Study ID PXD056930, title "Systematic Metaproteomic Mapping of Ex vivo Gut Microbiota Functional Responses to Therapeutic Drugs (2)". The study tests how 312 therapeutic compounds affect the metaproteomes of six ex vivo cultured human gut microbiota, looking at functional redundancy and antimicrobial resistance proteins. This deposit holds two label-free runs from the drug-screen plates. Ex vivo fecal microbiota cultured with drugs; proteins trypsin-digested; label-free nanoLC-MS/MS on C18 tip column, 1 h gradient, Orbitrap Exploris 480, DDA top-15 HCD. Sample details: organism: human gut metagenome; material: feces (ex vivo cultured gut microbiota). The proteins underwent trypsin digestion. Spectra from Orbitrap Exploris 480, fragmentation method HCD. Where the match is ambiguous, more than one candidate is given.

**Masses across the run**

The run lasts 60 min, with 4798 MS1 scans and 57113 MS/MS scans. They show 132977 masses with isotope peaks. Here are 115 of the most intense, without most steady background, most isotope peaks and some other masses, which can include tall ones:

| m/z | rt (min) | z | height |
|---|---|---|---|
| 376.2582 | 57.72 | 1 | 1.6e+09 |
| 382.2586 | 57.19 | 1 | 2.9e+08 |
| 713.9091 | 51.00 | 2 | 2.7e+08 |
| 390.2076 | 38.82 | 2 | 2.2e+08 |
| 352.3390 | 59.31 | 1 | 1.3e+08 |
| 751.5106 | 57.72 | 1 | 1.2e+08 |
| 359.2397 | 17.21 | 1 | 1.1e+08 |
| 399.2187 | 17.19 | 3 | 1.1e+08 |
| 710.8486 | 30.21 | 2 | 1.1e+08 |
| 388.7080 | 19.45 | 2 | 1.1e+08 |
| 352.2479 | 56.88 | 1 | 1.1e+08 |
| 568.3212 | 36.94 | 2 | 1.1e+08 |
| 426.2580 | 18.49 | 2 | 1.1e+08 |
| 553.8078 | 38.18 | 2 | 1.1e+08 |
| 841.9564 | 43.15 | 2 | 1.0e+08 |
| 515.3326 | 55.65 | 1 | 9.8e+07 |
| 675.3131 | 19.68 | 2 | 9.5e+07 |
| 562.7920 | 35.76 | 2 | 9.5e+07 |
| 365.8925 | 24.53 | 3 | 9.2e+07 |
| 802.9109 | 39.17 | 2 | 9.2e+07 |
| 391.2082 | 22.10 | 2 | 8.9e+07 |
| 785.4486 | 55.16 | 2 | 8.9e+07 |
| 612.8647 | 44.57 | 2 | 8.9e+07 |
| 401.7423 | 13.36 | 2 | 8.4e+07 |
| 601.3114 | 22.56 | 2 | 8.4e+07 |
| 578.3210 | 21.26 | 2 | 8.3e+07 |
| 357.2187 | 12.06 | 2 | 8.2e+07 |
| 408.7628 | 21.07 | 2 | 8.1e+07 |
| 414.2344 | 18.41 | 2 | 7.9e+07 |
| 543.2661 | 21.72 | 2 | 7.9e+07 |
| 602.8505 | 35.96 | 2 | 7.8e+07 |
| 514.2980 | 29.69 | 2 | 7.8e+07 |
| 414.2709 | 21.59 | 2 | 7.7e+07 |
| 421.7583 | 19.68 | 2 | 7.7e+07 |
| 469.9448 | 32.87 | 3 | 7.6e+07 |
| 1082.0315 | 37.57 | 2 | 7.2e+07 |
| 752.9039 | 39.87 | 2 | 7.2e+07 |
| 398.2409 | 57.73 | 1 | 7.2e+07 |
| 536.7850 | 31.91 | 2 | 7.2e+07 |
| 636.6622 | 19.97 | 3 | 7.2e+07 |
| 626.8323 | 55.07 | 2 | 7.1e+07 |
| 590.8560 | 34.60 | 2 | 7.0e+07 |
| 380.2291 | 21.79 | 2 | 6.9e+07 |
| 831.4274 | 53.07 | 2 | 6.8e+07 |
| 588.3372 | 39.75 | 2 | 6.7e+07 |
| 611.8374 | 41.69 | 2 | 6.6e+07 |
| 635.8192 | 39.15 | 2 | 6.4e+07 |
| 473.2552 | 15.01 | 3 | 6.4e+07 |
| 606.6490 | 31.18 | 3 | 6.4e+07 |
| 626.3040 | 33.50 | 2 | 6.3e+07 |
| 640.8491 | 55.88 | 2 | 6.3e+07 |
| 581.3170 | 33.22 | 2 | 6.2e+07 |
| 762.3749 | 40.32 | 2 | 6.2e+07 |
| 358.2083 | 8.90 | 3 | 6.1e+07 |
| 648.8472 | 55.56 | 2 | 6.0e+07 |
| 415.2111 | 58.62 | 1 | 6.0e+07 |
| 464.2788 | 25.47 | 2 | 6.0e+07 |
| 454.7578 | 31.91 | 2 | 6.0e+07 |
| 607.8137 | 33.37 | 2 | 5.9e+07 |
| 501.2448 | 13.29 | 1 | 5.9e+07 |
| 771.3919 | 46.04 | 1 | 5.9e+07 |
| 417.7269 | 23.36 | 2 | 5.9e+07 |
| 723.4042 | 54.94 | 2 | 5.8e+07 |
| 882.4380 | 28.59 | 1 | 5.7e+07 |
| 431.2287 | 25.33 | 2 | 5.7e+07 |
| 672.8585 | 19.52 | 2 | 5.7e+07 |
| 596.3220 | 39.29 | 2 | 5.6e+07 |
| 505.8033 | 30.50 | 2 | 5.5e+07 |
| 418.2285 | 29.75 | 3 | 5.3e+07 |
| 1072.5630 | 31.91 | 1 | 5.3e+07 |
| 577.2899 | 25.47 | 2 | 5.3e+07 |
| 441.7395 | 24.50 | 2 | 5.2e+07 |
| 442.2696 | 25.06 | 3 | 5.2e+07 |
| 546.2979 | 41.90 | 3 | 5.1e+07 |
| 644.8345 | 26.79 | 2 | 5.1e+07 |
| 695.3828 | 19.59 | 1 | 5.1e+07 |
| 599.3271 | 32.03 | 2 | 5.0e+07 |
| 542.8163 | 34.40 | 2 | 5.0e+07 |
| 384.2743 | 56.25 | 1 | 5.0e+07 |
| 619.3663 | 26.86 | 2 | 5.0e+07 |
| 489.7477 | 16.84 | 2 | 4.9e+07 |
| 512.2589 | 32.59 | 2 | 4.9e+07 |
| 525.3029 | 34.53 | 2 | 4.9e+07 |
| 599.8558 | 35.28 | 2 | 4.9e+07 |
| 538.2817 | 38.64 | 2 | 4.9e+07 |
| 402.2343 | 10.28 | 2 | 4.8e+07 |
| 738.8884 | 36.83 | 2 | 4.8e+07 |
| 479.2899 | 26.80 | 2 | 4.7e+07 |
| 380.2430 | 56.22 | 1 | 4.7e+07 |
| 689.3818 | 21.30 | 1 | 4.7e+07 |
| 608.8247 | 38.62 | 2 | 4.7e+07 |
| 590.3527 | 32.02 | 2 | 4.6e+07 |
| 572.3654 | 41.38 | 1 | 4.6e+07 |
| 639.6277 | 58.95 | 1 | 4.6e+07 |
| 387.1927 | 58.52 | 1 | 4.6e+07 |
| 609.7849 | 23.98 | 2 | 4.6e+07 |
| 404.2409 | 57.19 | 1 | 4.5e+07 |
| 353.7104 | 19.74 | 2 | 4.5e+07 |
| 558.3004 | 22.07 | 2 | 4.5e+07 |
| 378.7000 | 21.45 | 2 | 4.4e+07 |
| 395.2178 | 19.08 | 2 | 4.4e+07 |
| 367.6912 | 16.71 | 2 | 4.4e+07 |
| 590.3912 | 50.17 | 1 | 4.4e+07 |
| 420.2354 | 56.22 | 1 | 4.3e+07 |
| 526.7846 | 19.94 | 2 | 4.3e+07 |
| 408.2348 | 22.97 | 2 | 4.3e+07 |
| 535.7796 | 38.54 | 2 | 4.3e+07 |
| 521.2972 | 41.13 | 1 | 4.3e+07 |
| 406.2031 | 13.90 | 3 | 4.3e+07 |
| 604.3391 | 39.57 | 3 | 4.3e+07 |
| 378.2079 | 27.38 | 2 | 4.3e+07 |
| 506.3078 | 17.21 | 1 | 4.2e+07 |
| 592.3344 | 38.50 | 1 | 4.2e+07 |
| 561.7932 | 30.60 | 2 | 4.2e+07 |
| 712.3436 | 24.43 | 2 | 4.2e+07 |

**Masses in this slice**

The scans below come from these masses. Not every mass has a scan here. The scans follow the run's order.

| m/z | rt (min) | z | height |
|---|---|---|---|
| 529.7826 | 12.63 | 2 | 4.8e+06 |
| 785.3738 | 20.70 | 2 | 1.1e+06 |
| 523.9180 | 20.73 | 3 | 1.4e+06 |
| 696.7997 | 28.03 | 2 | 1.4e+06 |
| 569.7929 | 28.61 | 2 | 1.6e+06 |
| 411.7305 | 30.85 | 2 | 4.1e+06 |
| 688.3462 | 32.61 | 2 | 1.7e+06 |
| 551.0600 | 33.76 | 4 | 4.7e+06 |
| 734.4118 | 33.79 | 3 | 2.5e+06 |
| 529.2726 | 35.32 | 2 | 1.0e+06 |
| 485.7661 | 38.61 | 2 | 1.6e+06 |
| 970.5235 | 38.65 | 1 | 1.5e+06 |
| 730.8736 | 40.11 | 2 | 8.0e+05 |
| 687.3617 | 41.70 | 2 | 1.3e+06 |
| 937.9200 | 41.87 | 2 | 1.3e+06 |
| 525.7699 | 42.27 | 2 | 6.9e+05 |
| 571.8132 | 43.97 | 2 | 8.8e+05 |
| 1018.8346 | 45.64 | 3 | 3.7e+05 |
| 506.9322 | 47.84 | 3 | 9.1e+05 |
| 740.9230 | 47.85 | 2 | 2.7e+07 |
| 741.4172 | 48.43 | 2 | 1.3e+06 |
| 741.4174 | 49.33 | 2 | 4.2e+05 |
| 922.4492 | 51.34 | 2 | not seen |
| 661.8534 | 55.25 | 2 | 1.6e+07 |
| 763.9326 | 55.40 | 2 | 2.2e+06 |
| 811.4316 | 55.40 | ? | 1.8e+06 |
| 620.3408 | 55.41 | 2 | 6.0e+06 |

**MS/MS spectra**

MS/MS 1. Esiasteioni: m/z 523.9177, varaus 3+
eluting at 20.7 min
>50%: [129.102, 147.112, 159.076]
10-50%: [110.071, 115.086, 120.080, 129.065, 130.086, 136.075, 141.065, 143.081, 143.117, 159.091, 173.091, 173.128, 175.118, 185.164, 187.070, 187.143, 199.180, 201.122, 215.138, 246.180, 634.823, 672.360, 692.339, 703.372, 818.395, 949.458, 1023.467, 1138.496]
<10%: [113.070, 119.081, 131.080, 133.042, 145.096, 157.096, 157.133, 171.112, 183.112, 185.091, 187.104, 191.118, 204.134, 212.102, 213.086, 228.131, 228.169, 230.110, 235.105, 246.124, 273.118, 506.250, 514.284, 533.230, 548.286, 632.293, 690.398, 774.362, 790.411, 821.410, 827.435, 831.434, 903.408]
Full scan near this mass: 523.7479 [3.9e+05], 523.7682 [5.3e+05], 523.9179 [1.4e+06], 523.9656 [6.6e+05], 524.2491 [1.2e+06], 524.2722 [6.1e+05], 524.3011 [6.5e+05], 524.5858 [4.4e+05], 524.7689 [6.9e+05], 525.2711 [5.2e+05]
Rank 1: DADGTTRLEYSDVK [0.90]
Annotation: 129.102: y1-H2O, 130.086: y1-NH3, 136.075: imm Y, 147.112: y1, 159.076: a2, 187.070: b2, 228.169: y2-H2O, 246.180: y2, 634.823: y11++, 692.339: y12++

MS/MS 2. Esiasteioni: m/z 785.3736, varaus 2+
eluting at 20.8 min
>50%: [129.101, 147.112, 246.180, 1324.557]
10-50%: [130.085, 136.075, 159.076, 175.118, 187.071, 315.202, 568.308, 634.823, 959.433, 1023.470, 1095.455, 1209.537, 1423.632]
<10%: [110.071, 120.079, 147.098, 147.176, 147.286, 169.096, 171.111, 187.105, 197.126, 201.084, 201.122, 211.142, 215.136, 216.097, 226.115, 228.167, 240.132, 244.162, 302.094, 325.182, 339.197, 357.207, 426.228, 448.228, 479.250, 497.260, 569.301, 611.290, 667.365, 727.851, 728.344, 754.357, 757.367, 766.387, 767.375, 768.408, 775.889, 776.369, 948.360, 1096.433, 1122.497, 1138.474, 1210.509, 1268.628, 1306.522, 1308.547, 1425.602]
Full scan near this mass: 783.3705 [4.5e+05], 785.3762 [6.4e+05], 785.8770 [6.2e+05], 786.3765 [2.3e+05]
The same neutral mass as scan 1, at another charge and at about the same time. Recurring here: that scan's b2, y1, y2 and y11++.
Rank 1: DADGTTRLEYSDVK [0.99]
Annotation: 129.101: y1-H2O, 130.085: y1-NH3, 136.075: imm Y, 147.112: y1, 159.076: a2, 187.071: b2, 228.167: y2-H2O, 246.180: y2, 302.094: b3, 448.228: y4, 611.290: y5, 634.823: y11++, 727.851: y13++, 776.369: parent-H2O++, 959.433: b9, 1122.497: b10, 1209.537: b11, 1268.628: y11, 1306.522: b12-H2O, 1324.557: b12, 1423.632: b13

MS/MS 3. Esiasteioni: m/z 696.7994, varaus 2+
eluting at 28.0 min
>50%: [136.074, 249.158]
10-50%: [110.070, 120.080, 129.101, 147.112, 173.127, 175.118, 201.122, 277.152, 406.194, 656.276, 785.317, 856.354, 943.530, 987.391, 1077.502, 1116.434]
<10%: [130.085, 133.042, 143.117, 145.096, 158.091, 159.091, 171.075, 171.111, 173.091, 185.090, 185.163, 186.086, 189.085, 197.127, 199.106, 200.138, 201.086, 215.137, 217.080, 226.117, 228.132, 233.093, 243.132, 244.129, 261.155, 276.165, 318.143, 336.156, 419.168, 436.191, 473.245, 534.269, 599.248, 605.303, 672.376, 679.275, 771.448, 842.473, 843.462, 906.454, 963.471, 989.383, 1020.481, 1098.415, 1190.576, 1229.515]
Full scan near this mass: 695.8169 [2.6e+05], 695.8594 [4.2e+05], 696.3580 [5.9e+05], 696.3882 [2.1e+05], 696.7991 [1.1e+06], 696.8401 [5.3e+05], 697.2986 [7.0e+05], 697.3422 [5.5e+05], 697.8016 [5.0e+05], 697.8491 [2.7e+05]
Rank 1: YLEMAEGYC(cam)TR [0.99]
Annotation: 133.042: imm C(cam), 136.074: imm Y, 158.091: y1-NH3, 173.091: internal AE-CO, 175.118: y1, 201.086: internal AE, 215.137: internal LE-CO, 243.132: internal LE, 249.158: a2, 276.165: y2, 277.152: b2, 406.194: b3, 419.168: y3-NH3, 436.191: y3, 599.248: y4, 656.276: y5, 785.317: y6, 856.354: y7, 987.391: y8, 1098.415: y9-H2O, 1116.434: y9, 1229.515: y10

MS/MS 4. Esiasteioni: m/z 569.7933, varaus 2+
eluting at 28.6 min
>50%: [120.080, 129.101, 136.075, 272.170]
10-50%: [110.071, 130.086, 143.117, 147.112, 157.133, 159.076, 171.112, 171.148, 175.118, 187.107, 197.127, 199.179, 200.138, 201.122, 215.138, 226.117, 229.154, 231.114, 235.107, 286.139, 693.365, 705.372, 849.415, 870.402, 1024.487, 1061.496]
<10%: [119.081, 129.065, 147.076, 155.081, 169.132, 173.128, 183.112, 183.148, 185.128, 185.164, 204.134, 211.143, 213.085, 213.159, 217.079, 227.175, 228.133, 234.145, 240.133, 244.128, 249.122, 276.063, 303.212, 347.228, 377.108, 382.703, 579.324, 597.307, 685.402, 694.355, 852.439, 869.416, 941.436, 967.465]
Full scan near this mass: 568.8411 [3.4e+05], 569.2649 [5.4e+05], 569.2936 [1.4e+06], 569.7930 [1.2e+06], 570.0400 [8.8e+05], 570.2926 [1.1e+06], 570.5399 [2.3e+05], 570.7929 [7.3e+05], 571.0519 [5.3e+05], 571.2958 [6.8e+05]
Rank 1: IGDFSEAALSK via the M+1 peak [0.99]
Annotation: 120.080: imm F, 129.101: y1-H2O, 130.086: y1-NH3, 143.117: a2, 147.112: y1, 171.112: b2, 234.145: y2, 286.139: b3, 347.228: y3, 705.372: y7, 852.439: y8, 967.465: y9, 1024.487: y10

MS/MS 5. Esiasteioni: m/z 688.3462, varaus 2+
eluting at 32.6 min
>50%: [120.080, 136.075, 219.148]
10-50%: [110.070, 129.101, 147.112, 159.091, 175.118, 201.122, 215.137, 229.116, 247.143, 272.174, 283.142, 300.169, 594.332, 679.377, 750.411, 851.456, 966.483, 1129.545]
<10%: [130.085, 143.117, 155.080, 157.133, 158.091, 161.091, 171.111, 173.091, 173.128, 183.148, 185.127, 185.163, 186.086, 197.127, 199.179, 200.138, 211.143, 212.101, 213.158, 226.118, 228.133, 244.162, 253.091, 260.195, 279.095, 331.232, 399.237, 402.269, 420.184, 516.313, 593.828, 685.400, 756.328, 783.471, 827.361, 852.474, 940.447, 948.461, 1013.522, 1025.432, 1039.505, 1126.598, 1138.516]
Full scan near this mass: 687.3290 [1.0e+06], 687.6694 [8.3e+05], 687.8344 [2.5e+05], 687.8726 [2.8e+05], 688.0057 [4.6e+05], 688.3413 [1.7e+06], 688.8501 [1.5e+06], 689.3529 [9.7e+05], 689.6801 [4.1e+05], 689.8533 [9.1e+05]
Rank 1: unidentified

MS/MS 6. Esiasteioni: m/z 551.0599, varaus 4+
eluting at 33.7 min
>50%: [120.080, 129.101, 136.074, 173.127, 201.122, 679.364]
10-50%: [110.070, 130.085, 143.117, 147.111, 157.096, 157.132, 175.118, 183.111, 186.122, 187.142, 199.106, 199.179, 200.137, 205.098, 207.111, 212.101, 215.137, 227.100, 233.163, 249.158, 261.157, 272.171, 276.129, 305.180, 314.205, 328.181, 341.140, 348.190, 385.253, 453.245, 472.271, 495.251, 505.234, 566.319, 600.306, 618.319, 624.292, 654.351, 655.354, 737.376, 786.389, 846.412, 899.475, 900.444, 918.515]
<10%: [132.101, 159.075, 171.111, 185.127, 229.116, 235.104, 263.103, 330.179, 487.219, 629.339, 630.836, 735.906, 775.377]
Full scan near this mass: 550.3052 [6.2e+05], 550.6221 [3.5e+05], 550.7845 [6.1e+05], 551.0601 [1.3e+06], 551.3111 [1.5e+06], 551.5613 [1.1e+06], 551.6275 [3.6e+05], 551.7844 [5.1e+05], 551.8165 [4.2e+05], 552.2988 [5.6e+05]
Rank 1: FQQTILLPENVEKDKISAK [0.99]
Annotation: 120.080: imm F, 129.101: y1-H2O, 130.085: y1-NH3, 147.111: y1, 200.137: y2-H2O, 201.122: y2-NH3, 276.129: b2, 305.180: y3, 341.140: internal PEN, 453.245: y12+++, 487.219: b4-H2O, 505.234: b4, 566.319: y10++, 600.306: b5-H2O, 618.319: b5, 630.836: y11++, 679.364: y12++, 735.906: y13++, 918.515: y8

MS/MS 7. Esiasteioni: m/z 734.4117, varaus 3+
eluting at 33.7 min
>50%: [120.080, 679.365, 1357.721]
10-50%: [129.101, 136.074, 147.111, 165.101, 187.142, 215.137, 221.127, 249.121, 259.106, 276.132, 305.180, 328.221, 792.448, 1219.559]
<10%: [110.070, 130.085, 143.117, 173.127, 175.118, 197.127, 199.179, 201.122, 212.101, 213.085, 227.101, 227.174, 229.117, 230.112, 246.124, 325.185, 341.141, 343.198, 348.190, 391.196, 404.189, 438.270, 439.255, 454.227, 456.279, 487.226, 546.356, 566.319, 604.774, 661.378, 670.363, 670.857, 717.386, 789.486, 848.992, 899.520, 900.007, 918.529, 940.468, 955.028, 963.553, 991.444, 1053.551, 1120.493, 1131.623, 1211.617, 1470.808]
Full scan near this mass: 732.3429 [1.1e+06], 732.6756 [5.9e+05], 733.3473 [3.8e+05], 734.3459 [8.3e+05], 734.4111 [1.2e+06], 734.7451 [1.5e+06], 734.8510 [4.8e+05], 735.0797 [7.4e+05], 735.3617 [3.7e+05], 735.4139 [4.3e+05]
The same neutral mass as scan 6, in a different charge state and at about the same time. Recurring here: scan 6's b2, y1, y3, y8, y10++ and y12++.
Rank 1: FQQTILLPENVEKDKISAK [0.99]
Annotation: 120.080: imm F, 129.101: y1-H2O, 130.085: y1-NH3, 147.111: y1, 187.142: internal TI-CO, 197.127: internal TI-H2O, 199.179: internal IL-CO, 201.122: y2-NH3, 212.101: internal QT-H2O, 215.137: internal TI, 227.101: internal PE, 227.174: internal IL, 229.117: internal VE, 230.112: internal QT, 259.106: b2-NH3, 276.132: b2, 305.180: y3, 325.185: internal QTI-H2O, 328.221: internal TIL, 341.141: internal PEN, 343.198: internal QTI, 404.189: b3, 454.227: internal LPEN, 456.279: internal QTIL, 487.226: b4-H2O, 546.356: y5, 566.319: y10++, 661.378: y6, 670.363: y12-H2O++, 670.857: y12-NH3++, 679.365: y12++, 789.486: y7, 792.448: y14++, 848.992: y15++, 899.520: y16++, 918.529: y8, 955.028: y17-NH3++, 963.553: y17++, 1053.551: b9-NH3, 1131.623: y10, 1357.721: y12, 1470.808: y13

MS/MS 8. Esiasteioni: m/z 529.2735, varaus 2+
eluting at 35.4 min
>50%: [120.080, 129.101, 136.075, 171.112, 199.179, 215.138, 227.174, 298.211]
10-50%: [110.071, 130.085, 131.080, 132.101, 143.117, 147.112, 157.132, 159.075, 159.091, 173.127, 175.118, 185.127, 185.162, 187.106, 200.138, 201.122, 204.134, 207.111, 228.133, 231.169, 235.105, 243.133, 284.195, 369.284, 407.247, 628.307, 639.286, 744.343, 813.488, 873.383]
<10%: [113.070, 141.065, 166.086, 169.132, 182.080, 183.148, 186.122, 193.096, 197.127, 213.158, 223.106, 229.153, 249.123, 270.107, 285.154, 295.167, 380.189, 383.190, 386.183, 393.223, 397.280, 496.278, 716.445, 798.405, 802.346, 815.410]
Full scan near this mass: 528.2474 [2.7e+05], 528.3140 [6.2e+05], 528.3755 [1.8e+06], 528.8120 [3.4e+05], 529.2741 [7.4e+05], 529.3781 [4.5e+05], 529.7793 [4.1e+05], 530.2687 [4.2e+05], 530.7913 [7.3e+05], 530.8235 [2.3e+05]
Rank 1: ALAHFM(ox)GVPV [0.25]
Annotation: 110.071: imm H, 120.080: imm F, 157.132: a2, 185.127: b2, 197.127: y2-H2O, 215.138: y2, 393.223: b4, 744.343: b7

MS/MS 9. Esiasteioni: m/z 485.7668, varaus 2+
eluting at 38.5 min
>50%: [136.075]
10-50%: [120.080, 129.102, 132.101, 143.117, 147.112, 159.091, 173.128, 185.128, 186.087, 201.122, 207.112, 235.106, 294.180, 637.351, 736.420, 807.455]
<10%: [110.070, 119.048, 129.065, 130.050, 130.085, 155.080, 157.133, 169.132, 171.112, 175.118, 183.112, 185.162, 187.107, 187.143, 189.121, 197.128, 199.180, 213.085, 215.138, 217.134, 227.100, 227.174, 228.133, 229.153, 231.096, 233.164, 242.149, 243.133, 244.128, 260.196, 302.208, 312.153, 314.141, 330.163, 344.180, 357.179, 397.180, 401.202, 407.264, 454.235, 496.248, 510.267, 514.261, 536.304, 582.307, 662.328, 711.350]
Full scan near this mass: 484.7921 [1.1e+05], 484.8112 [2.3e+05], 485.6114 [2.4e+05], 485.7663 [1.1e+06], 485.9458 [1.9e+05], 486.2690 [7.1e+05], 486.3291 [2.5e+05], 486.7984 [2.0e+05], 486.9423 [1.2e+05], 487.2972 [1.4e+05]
Rank 1: YAVTELFK [0.99]
Annotation: 120.080: imm F, 129.102: y1-H2O, 130.085: y1-NH3, 136.075: imm Y, 143.117: internal AV-CO, 147.112: y1, 171.112: internal AV, 173.128: internal VT-CO, 183.112: internal VT-H2O, 201.122: internal VT, 207.112: a2, 213.085: internal TE-H2O, 215.138: internal EL-CO, 231.096: internal TE, 235.106: b2, 243.133: internal EL, 294.180: y2, 312.153: internal VTE-H2O, 330.163: internal VTE, 344.180: internal TEL, 401.202: internal AVTE, 407.264: y3, 536.304: y4, 637.351: y5, 736.420: y6, 807.455: y7

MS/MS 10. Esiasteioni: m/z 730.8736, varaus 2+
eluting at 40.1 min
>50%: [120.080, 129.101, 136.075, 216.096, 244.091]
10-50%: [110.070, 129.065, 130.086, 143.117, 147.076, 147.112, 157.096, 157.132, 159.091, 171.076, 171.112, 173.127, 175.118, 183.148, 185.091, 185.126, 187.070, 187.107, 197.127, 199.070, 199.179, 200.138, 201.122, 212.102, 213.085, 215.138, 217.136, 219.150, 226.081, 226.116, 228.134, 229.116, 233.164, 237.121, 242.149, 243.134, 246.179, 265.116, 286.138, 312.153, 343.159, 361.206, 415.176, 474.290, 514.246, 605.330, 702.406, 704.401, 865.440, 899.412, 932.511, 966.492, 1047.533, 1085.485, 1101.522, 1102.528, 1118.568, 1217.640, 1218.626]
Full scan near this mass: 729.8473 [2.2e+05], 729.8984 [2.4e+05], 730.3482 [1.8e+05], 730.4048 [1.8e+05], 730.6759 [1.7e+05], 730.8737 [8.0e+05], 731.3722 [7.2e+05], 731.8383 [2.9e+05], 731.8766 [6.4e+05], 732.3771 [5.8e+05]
Rank 1: NEVADEVVMLDVK [0.99]
Annotation: 129.101: y1-H2O, 130.086: y1-NH3, 147.112: y1, 216.096: a2, 226.081: b2-H2O, 244.091: b2, 246.179: y2, 286.138: internal VAD, 343.159: b3, 361.206: y3, 415.176: internal EVAD, 474.290: y4, 605.330: y5, 704.401: y6, 932.511: y8, 1047.533: y9, 1118.568: y10, 1217.640: y11

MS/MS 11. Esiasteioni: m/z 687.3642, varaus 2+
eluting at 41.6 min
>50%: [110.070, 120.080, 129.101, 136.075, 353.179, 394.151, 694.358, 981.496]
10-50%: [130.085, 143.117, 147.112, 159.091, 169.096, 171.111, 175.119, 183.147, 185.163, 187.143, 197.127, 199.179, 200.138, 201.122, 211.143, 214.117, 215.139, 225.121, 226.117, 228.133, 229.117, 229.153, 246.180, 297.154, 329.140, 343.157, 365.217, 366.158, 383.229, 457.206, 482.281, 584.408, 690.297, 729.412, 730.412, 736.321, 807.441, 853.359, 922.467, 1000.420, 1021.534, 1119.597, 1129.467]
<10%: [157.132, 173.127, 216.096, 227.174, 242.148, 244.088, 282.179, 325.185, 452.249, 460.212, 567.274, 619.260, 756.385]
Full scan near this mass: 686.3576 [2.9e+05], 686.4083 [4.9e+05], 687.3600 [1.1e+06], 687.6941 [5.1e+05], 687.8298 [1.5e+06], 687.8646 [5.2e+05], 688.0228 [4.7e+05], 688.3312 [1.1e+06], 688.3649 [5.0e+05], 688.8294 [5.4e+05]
Rank 1: (pyro)-QIQVDLPDIGHR [0.99]
Annotation: 110.070: imm H, 175.119: y1, 197.127: a2, 225.121: b2, 325.185: a3, 343.157: internal QVD, 353.179: b3, 452.249: b4, 482.281: y4, 567.274: b5, 694.358: y6, 807.441: y7, 922.467: y8, 1021.534: y9

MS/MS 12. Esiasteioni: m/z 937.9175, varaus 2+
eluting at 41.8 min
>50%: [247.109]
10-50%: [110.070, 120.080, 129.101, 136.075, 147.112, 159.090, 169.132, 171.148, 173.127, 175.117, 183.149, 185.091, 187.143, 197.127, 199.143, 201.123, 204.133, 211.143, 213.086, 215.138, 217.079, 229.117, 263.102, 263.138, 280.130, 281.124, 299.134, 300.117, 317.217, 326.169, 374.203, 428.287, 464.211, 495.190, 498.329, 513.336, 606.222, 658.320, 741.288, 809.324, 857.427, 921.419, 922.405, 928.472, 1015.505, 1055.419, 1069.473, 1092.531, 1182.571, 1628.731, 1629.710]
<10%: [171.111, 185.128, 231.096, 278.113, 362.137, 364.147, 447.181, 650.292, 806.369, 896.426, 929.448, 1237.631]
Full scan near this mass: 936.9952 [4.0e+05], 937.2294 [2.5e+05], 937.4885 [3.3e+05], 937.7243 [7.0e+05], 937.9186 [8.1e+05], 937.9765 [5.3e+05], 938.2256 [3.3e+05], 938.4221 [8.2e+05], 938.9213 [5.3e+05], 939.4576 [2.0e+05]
Rank 1: ITESEFLWQHNQDPM [0.65]
Annotation: 110.070: imm H, 120.080: imm F, 159.090: imm W, 187.143: a2, 197.127: b2-H2O, 215.138: b2, 247.109: y2, 326.169: b3-H2O, 362.137: y3, 364.147: internal SEF, 495.190: internal HNQD, 741.288: y6, 806.369: b13-NH3++, 1055.419: y8, 1628.731: b13

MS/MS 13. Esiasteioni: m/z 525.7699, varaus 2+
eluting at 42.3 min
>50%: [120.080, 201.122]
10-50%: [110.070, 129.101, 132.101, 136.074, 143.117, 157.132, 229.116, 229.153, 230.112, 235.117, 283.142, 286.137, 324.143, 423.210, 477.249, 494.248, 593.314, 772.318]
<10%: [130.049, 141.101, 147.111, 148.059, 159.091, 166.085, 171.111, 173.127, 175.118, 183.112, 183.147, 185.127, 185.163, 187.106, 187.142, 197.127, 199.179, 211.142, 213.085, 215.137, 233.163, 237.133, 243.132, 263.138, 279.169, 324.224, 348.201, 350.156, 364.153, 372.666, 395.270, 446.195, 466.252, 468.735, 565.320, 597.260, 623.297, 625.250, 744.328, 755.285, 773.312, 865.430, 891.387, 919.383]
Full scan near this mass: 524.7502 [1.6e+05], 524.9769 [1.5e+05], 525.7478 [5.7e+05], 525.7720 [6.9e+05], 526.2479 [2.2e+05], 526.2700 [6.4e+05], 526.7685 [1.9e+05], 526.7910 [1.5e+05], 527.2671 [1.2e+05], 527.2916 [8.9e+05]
Rank 1: no confident match

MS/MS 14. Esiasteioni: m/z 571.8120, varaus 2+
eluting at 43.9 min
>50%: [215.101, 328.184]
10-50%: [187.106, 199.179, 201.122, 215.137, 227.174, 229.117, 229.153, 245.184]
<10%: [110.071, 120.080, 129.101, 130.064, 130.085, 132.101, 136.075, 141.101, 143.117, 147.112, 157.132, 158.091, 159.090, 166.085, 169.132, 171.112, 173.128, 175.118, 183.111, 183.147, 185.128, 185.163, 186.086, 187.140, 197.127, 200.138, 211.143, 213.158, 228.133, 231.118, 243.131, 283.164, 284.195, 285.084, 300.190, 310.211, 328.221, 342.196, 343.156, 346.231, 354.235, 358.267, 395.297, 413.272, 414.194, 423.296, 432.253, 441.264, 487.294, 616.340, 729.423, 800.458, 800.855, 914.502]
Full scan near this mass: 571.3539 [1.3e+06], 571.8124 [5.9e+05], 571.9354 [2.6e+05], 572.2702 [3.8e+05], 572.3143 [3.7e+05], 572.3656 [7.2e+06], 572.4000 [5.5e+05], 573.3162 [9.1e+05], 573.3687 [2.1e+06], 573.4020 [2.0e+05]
Rank 1: DLNALEQALR [0.90]
Annotation: 158.091: y1-NH3, 175.118: y1, 201.122: a2, 229.117: b2, 343.156: b3, 414.194: b4, 487.294: y4, 616.340: y5, 729.423: y6, 800.458: y7, 914.502: y8

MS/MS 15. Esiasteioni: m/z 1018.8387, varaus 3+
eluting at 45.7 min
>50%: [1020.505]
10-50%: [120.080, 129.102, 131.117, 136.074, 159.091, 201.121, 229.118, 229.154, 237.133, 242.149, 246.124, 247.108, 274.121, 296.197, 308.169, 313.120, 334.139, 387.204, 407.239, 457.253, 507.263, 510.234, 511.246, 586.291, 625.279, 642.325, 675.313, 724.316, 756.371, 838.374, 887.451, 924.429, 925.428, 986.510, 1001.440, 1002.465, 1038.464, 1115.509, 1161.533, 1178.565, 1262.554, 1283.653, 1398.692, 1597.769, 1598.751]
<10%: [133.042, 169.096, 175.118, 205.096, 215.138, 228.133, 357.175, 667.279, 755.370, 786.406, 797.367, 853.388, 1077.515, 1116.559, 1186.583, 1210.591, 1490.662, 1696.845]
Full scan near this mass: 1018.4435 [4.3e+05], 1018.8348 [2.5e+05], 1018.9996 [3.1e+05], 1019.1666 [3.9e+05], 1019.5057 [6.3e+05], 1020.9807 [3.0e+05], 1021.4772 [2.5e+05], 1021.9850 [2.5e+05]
Rank 1: IC(cam)LFTVSDDGHLVAQDPAEVTTVEGAGPR [0.99]
Annotation: 120.080: imm F, 133.042: imm C(cam), 175.118: y1, 246.124: a2, 274.121: b2, 308.169: internal GHL, 357.175: internal VEGA, 387.204: b3, 407.239: internal GHLV, 457.253: y5, 586.291: y6, 642.325: y13++, 755.370: y15-NH3++, 786.406: y8, 887.451: y9, 986.510: y10, 1186.583: y12, 1210.591: y24++, 1283.653: y13, 1398.692: y14, 1597.769: y16, 1696.845: y17

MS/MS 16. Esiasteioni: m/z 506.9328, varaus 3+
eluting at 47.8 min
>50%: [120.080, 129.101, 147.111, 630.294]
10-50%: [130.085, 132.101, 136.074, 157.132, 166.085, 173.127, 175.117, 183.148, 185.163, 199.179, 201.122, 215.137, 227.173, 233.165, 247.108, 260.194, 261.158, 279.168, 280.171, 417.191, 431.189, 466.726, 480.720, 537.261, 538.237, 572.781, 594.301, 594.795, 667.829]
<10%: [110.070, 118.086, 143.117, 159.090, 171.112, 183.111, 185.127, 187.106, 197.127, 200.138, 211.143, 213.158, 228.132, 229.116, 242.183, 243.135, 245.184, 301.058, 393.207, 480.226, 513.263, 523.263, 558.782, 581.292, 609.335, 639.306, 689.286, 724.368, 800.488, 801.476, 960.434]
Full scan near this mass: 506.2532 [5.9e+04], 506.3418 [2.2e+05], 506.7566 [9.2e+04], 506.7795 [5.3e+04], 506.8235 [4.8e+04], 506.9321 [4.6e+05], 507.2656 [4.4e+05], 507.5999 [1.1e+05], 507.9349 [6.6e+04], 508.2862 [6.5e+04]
Rank 1: ALNALNPEVLADLK and a calcium ion in place of two protons (+37.947 Da), position not fixed by the fragments [0.40]
Annotation: 129.101: y1-H2O, 130.085: y1-NH3, 147.111: y1, 157.132: a2, 185.127: b2, 242.183: y2-H2O, 260.194: y2, 280.171: y5++, 667.829: y12++, 724.368: y13++, 960.434: b9

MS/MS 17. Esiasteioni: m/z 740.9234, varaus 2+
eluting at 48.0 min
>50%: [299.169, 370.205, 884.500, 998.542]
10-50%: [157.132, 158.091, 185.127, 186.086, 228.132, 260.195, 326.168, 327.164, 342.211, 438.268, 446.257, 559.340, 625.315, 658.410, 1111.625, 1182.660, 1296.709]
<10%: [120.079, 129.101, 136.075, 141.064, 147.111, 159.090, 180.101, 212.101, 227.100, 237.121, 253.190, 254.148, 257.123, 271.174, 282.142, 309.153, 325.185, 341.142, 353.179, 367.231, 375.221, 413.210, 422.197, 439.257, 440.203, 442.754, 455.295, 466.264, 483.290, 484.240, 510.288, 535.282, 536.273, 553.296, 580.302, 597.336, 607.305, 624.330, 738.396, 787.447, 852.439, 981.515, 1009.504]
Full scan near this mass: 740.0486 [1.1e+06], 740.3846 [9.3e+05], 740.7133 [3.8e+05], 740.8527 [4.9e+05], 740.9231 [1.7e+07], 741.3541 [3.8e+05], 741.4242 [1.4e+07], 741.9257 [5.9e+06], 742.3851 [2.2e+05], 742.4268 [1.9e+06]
Rank 1: ALNALNPEVLADLK [0.99]
Annotation: 129.101: y1-H2O, 147.111: y1, 157.132: a2, 158.091: internal NA-CO, 185.127: b2, 186.086: internal NA, 212.101: internal NP, 227.100: internal PE, 228.132: internal LN, 260.195: y2, 271.174: a3, 282.142: b3-NH3, 299.169: b3, 325.185: internal LNP, 326.168: internal PEV, 341.142: internal NPE, 342.211: a4, 353.179: b4-NH3, 370.205: b4, 375.221: y3, 413.210: internal NALN, 442.754: y8++, 446.257: y4, 455.295: a5, 466.264: b5-NH3, 483.290: b5, 510.288: internal PEVLA, 559.340: y5, 580.302: b6-NH3, 597.336: b6, 625.315: internal PEVLAD, 658.410: y6, 787.447: y7, 884.500: y8, 981.515: y9-NH3, 998.542: y9, 1111.625: y10, 1182.660: y11, 1296.709: y12

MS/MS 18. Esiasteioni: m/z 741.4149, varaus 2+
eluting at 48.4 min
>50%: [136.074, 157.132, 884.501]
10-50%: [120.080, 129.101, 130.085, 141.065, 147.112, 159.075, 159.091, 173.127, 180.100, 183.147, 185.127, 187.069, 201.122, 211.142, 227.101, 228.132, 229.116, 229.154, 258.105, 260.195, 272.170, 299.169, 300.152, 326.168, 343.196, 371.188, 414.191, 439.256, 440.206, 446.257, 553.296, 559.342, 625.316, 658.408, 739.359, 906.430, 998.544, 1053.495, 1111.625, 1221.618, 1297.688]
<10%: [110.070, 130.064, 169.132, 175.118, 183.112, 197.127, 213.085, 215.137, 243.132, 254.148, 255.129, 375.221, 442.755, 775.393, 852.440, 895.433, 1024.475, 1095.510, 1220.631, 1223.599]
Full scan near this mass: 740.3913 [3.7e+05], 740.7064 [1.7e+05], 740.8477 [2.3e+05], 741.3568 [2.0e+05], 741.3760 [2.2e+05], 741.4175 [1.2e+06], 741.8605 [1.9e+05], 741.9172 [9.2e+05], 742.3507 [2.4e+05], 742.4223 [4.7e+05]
Relative to scan 17, the neutral mass is about 0.98 Da heavier. Recurring here: that scan's y3, y4, y5, y6, y8, y8++, y9 and y10. Shifted by that mass: scan 17's b3 to 300.152, b4 to 371.188, y12 to 1297.688.
Rank 1: ALN(deam)ALNPEVLADLK [0.99]
Annotation: 129.101: y1-H2O, 130.085: y1-NH3, 147.112: y1, 157.132: a2, 159.075: internal N(deam)A-CO, 185.127: b2, 187.069: internal N(deam)A, 201.122: internal LN(deam)-CO, 227.101: internal PE, 228.132: internal LN, 229.116: internal LN(deam), 260.195: y2, 299.169: internal ALN, 300.152: b3, 326.168: internal PEV, 343.196: a4, 371.188: b4, 375.221: y3, 414.191: internal N(deam)ALN, 442.755: y8++, 446.257: y4, 559.342: y5, 625.316: internal PEVLAD, 658.408: y6, 884.501: y8, 998.544: y9, 1111.625: y10, 1297.688: y12

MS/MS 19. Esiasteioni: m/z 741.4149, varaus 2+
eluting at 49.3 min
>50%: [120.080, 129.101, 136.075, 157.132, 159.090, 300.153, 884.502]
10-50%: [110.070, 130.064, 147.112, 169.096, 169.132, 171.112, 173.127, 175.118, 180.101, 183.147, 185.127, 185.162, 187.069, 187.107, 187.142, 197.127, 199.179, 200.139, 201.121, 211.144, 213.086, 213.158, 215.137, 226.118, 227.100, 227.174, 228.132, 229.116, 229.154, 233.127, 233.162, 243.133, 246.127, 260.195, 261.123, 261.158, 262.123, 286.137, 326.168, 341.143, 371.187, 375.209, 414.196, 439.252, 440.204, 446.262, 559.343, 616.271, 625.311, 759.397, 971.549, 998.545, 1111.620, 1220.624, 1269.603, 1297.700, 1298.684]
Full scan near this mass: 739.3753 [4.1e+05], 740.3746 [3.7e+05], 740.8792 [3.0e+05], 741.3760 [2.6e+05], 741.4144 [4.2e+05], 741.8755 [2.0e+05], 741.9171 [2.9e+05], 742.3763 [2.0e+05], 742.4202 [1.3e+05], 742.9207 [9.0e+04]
Same precursor as scan 18. Recurring here: that scan's y1, y2, y4, y5, y8, y9, y10 and y12.
Rank 1: ALN(deam)ALNPEVLADLK [0.99]
Annotation: 129.101: y1-H2O, 147.112: y1, 157.132: a2, 185.127: b2, 260.195: y2, 300.153: b3, 326.168: internal PEV, 341.143: internal NPE, 371.187: b4, 414.196: internal N(deam)ALN, 439.252: internal PEVL, 446.262: y4, 559.343: y5, 625.311: internal PEVLAD, 884.502: y8, 998.545: y9, 1111.620: y10, 1297.700: y12

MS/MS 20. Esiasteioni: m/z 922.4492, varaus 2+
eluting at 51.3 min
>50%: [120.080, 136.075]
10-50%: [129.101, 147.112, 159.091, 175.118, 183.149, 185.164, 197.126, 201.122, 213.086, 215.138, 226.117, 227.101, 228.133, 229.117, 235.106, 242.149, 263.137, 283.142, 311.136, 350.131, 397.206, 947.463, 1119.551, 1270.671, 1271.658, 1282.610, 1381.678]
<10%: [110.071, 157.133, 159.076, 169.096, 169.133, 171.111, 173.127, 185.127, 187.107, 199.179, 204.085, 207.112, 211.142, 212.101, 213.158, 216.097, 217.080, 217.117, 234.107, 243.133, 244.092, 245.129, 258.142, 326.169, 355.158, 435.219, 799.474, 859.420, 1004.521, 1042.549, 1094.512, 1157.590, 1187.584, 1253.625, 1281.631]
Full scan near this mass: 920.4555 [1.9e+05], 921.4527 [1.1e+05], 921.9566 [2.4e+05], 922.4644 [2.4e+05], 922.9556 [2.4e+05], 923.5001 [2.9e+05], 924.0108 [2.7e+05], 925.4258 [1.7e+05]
Rank 1: YADIVYN(deam)GQWFTPLR [0.98]
Annotation: 120.080: imm F, 136.075: imm Y, 159.091: imm W, 175.118: y1, 207.112: a2, 235.106: b2, 350.131: b3, 1004.521: y8, 1119.551: y9, 1282.610: y10, 1381.678: y11

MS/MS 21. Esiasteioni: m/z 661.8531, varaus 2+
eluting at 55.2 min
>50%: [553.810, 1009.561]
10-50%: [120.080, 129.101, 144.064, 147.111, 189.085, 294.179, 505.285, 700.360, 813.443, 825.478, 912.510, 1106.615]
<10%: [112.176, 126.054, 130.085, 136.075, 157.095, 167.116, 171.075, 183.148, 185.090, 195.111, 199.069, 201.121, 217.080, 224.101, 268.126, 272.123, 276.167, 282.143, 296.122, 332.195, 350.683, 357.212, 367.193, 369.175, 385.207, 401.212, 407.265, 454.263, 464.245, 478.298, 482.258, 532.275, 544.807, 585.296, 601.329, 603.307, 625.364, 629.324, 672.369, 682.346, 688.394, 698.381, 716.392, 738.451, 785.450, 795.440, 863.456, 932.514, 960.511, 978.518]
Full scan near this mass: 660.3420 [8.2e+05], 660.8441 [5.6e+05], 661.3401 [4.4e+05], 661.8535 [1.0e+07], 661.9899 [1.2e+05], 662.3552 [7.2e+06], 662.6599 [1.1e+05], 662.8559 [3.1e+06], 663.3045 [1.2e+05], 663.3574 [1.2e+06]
Rank 1: DTPPSSIFALFK [0.99]
Annotation: 120.080: imm F, 129.101: y1-H2O, 130.085: y1-NH3, 147.111: y1, 157.095: internal PS-CO, 167.116: internal PP-CO, 185.090: internal PS, 189.085: a2, 195.111: internal PP, 199.069: b2-H2O, 201.121: internal SI, 217.080: b2, 272.123: internal PSS, 276.167: y2-H2O, 282.143: internal PPS, 294.179: y2, 296.122: b3-H2O, 332.195: internal IFA, 369.175: internal PPSS, 385.207: internal PSSI, 407.265: y3, 478.298: y4, 482.258: internal PPSSI, 505.285: y9++, 532.275: internal PSSIF, 544.807: y10-H2O++, 553.810: y10++, 603.307: internal PSSIFA, 625.364: y5, 629.324: internal PPSSIF, 738.451: y6, 825.478: y7, 912.510: y8, 1009.561: y9, 1106.615: y10

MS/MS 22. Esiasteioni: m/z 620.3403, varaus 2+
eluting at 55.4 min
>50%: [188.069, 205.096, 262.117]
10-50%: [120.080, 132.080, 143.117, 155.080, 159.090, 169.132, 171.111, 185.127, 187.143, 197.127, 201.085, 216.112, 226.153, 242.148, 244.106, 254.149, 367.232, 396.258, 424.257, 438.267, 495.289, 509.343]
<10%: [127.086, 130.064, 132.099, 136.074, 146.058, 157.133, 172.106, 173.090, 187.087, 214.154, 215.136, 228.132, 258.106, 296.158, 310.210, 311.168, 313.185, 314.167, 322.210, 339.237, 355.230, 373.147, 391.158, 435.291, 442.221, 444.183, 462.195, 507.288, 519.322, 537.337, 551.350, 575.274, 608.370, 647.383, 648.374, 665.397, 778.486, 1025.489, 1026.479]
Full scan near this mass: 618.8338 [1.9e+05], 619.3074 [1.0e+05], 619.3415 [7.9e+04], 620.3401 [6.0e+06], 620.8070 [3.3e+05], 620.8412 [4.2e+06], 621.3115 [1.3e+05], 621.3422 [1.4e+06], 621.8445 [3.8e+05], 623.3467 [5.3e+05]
Rank 1: GLGPVLQIAEGW [0.80]; GLGPVLQLAEGW [0.20]
I/L variants: identical fragment masses.
Annotation, assuming the first: 143.117: a2, 159.090: imm W, 171.111: b2, 205.096: y1, 228.132: b3, 244.106: y2-H2O, 254.149: internal GPV, 258.106: internal AEG, 262.117: y2, 296.158: internal IAE-H2O, 310.210: internal PVL, 313.185: internal QIA, 314.167: internal IAE, 355.230: internal LQI, 367.232: internal LGPV, 373.147: y3-H2O, 391.158: y3, 396.258: a5, 424.257: b5, 438.267: internal PVLQ, 444.183: y4-H2O, 462.195: y4, 509.343: a6, 519.322: b6-H2O, 537.337: b6, 551.350: internal PVLQI, 575.274: y5, 647.383: b7-H2O, 648.374: b7-NH3, 665.397: b7, 778.486: b8

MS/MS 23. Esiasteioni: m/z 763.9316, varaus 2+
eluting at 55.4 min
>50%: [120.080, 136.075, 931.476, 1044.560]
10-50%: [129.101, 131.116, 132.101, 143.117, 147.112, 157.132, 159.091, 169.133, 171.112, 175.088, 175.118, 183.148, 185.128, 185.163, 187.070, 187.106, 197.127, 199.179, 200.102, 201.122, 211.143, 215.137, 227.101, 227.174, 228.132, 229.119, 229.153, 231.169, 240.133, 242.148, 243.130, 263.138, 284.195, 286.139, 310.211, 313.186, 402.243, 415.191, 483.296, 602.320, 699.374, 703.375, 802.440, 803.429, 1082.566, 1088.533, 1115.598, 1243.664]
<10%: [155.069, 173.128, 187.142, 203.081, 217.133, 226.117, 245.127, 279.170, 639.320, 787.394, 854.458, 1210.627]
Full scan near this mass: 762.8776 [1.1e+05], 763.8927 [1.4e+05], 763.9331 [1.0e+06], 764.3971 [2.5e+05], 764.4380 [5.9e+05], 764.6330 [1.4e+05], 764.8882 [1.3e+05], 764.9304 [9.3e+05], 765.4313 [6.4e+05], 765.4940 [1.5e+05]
Rank 1: GIIQAIEVTAEGIGR [0.99]
Annotation: 143.117: a2, 171.112: b2, 175.118: y1, 228.132: internal GIG, 284.195: b3, 313.186: internal IQA, 402.243: y4, 602.320: y6, 703.375: y7, 802.440: y8, 931.476: y9, 1044.560: y10, 1115.598: y11, 1243.664: y12

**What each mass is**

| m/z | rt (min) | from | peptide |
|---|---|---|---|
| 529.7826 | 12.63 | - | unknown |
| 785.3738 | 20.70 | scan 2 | DADGTTRLEYSDVK |
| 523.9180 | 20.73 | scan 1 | DADGTTRLEYSDVK |
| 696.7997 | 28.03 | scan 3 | YLEMAEGYC(cam)TR |
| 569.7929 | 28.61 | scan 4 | IGDFSEAALSK via the M+1 peak |
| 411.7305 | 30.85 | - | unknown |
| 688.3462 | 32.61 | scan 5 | unknown |
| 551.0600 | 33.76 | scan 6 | FQQTILLPENVEKDKISAK |
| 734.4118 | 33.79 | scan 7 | FQQTILLPENVEKDKISAK |
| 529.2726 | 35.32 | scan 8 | ALAHFM(ox)GVPV (only a guess) |
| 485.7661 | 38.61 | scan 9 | YAVTELFK |
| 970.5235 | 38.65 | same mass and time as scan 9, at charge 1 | YAVTELFK |
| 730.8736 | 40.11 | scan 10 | NEVADEVVMLDVK |
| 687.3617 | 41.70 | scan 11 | (pyro)-QIQVDLPDIGHR |
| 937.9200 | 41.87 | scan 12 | ITESEFLWQHNQDPM (uncertain) |
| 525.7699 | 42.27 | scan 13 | unknown |
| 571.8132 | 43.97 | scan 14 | DLNALEQALR |
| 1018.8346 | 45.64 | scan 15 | IC(cam)LFTVSDDGHLVAQDPAEVTTVEGAGPR |
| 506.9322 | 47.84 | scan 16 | ALNALNPEVLADLK, carrying a calcium ion in place of two protons (+37.947 Da) at an undetermined site (only a guess) |
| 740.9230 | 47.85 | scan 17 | ALNALNPEVLADLK |
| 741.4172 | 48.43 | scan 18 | ALN(deam)ALNPEVLADLK |
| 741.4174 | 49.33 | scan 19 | ALN(deam)ALNPEVLADLK |
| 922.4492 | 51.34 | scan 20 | YADIVYN(deam)GQWFTPLR |
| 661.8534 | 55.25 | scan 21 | DTPPSSIFALFK |
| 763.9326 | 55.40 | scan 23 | GIIQAIEVTAEGIGR |
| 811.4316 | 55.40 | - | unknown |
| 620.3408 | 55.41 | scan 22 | GLGPVLQIAEGW (I or L uncertain) |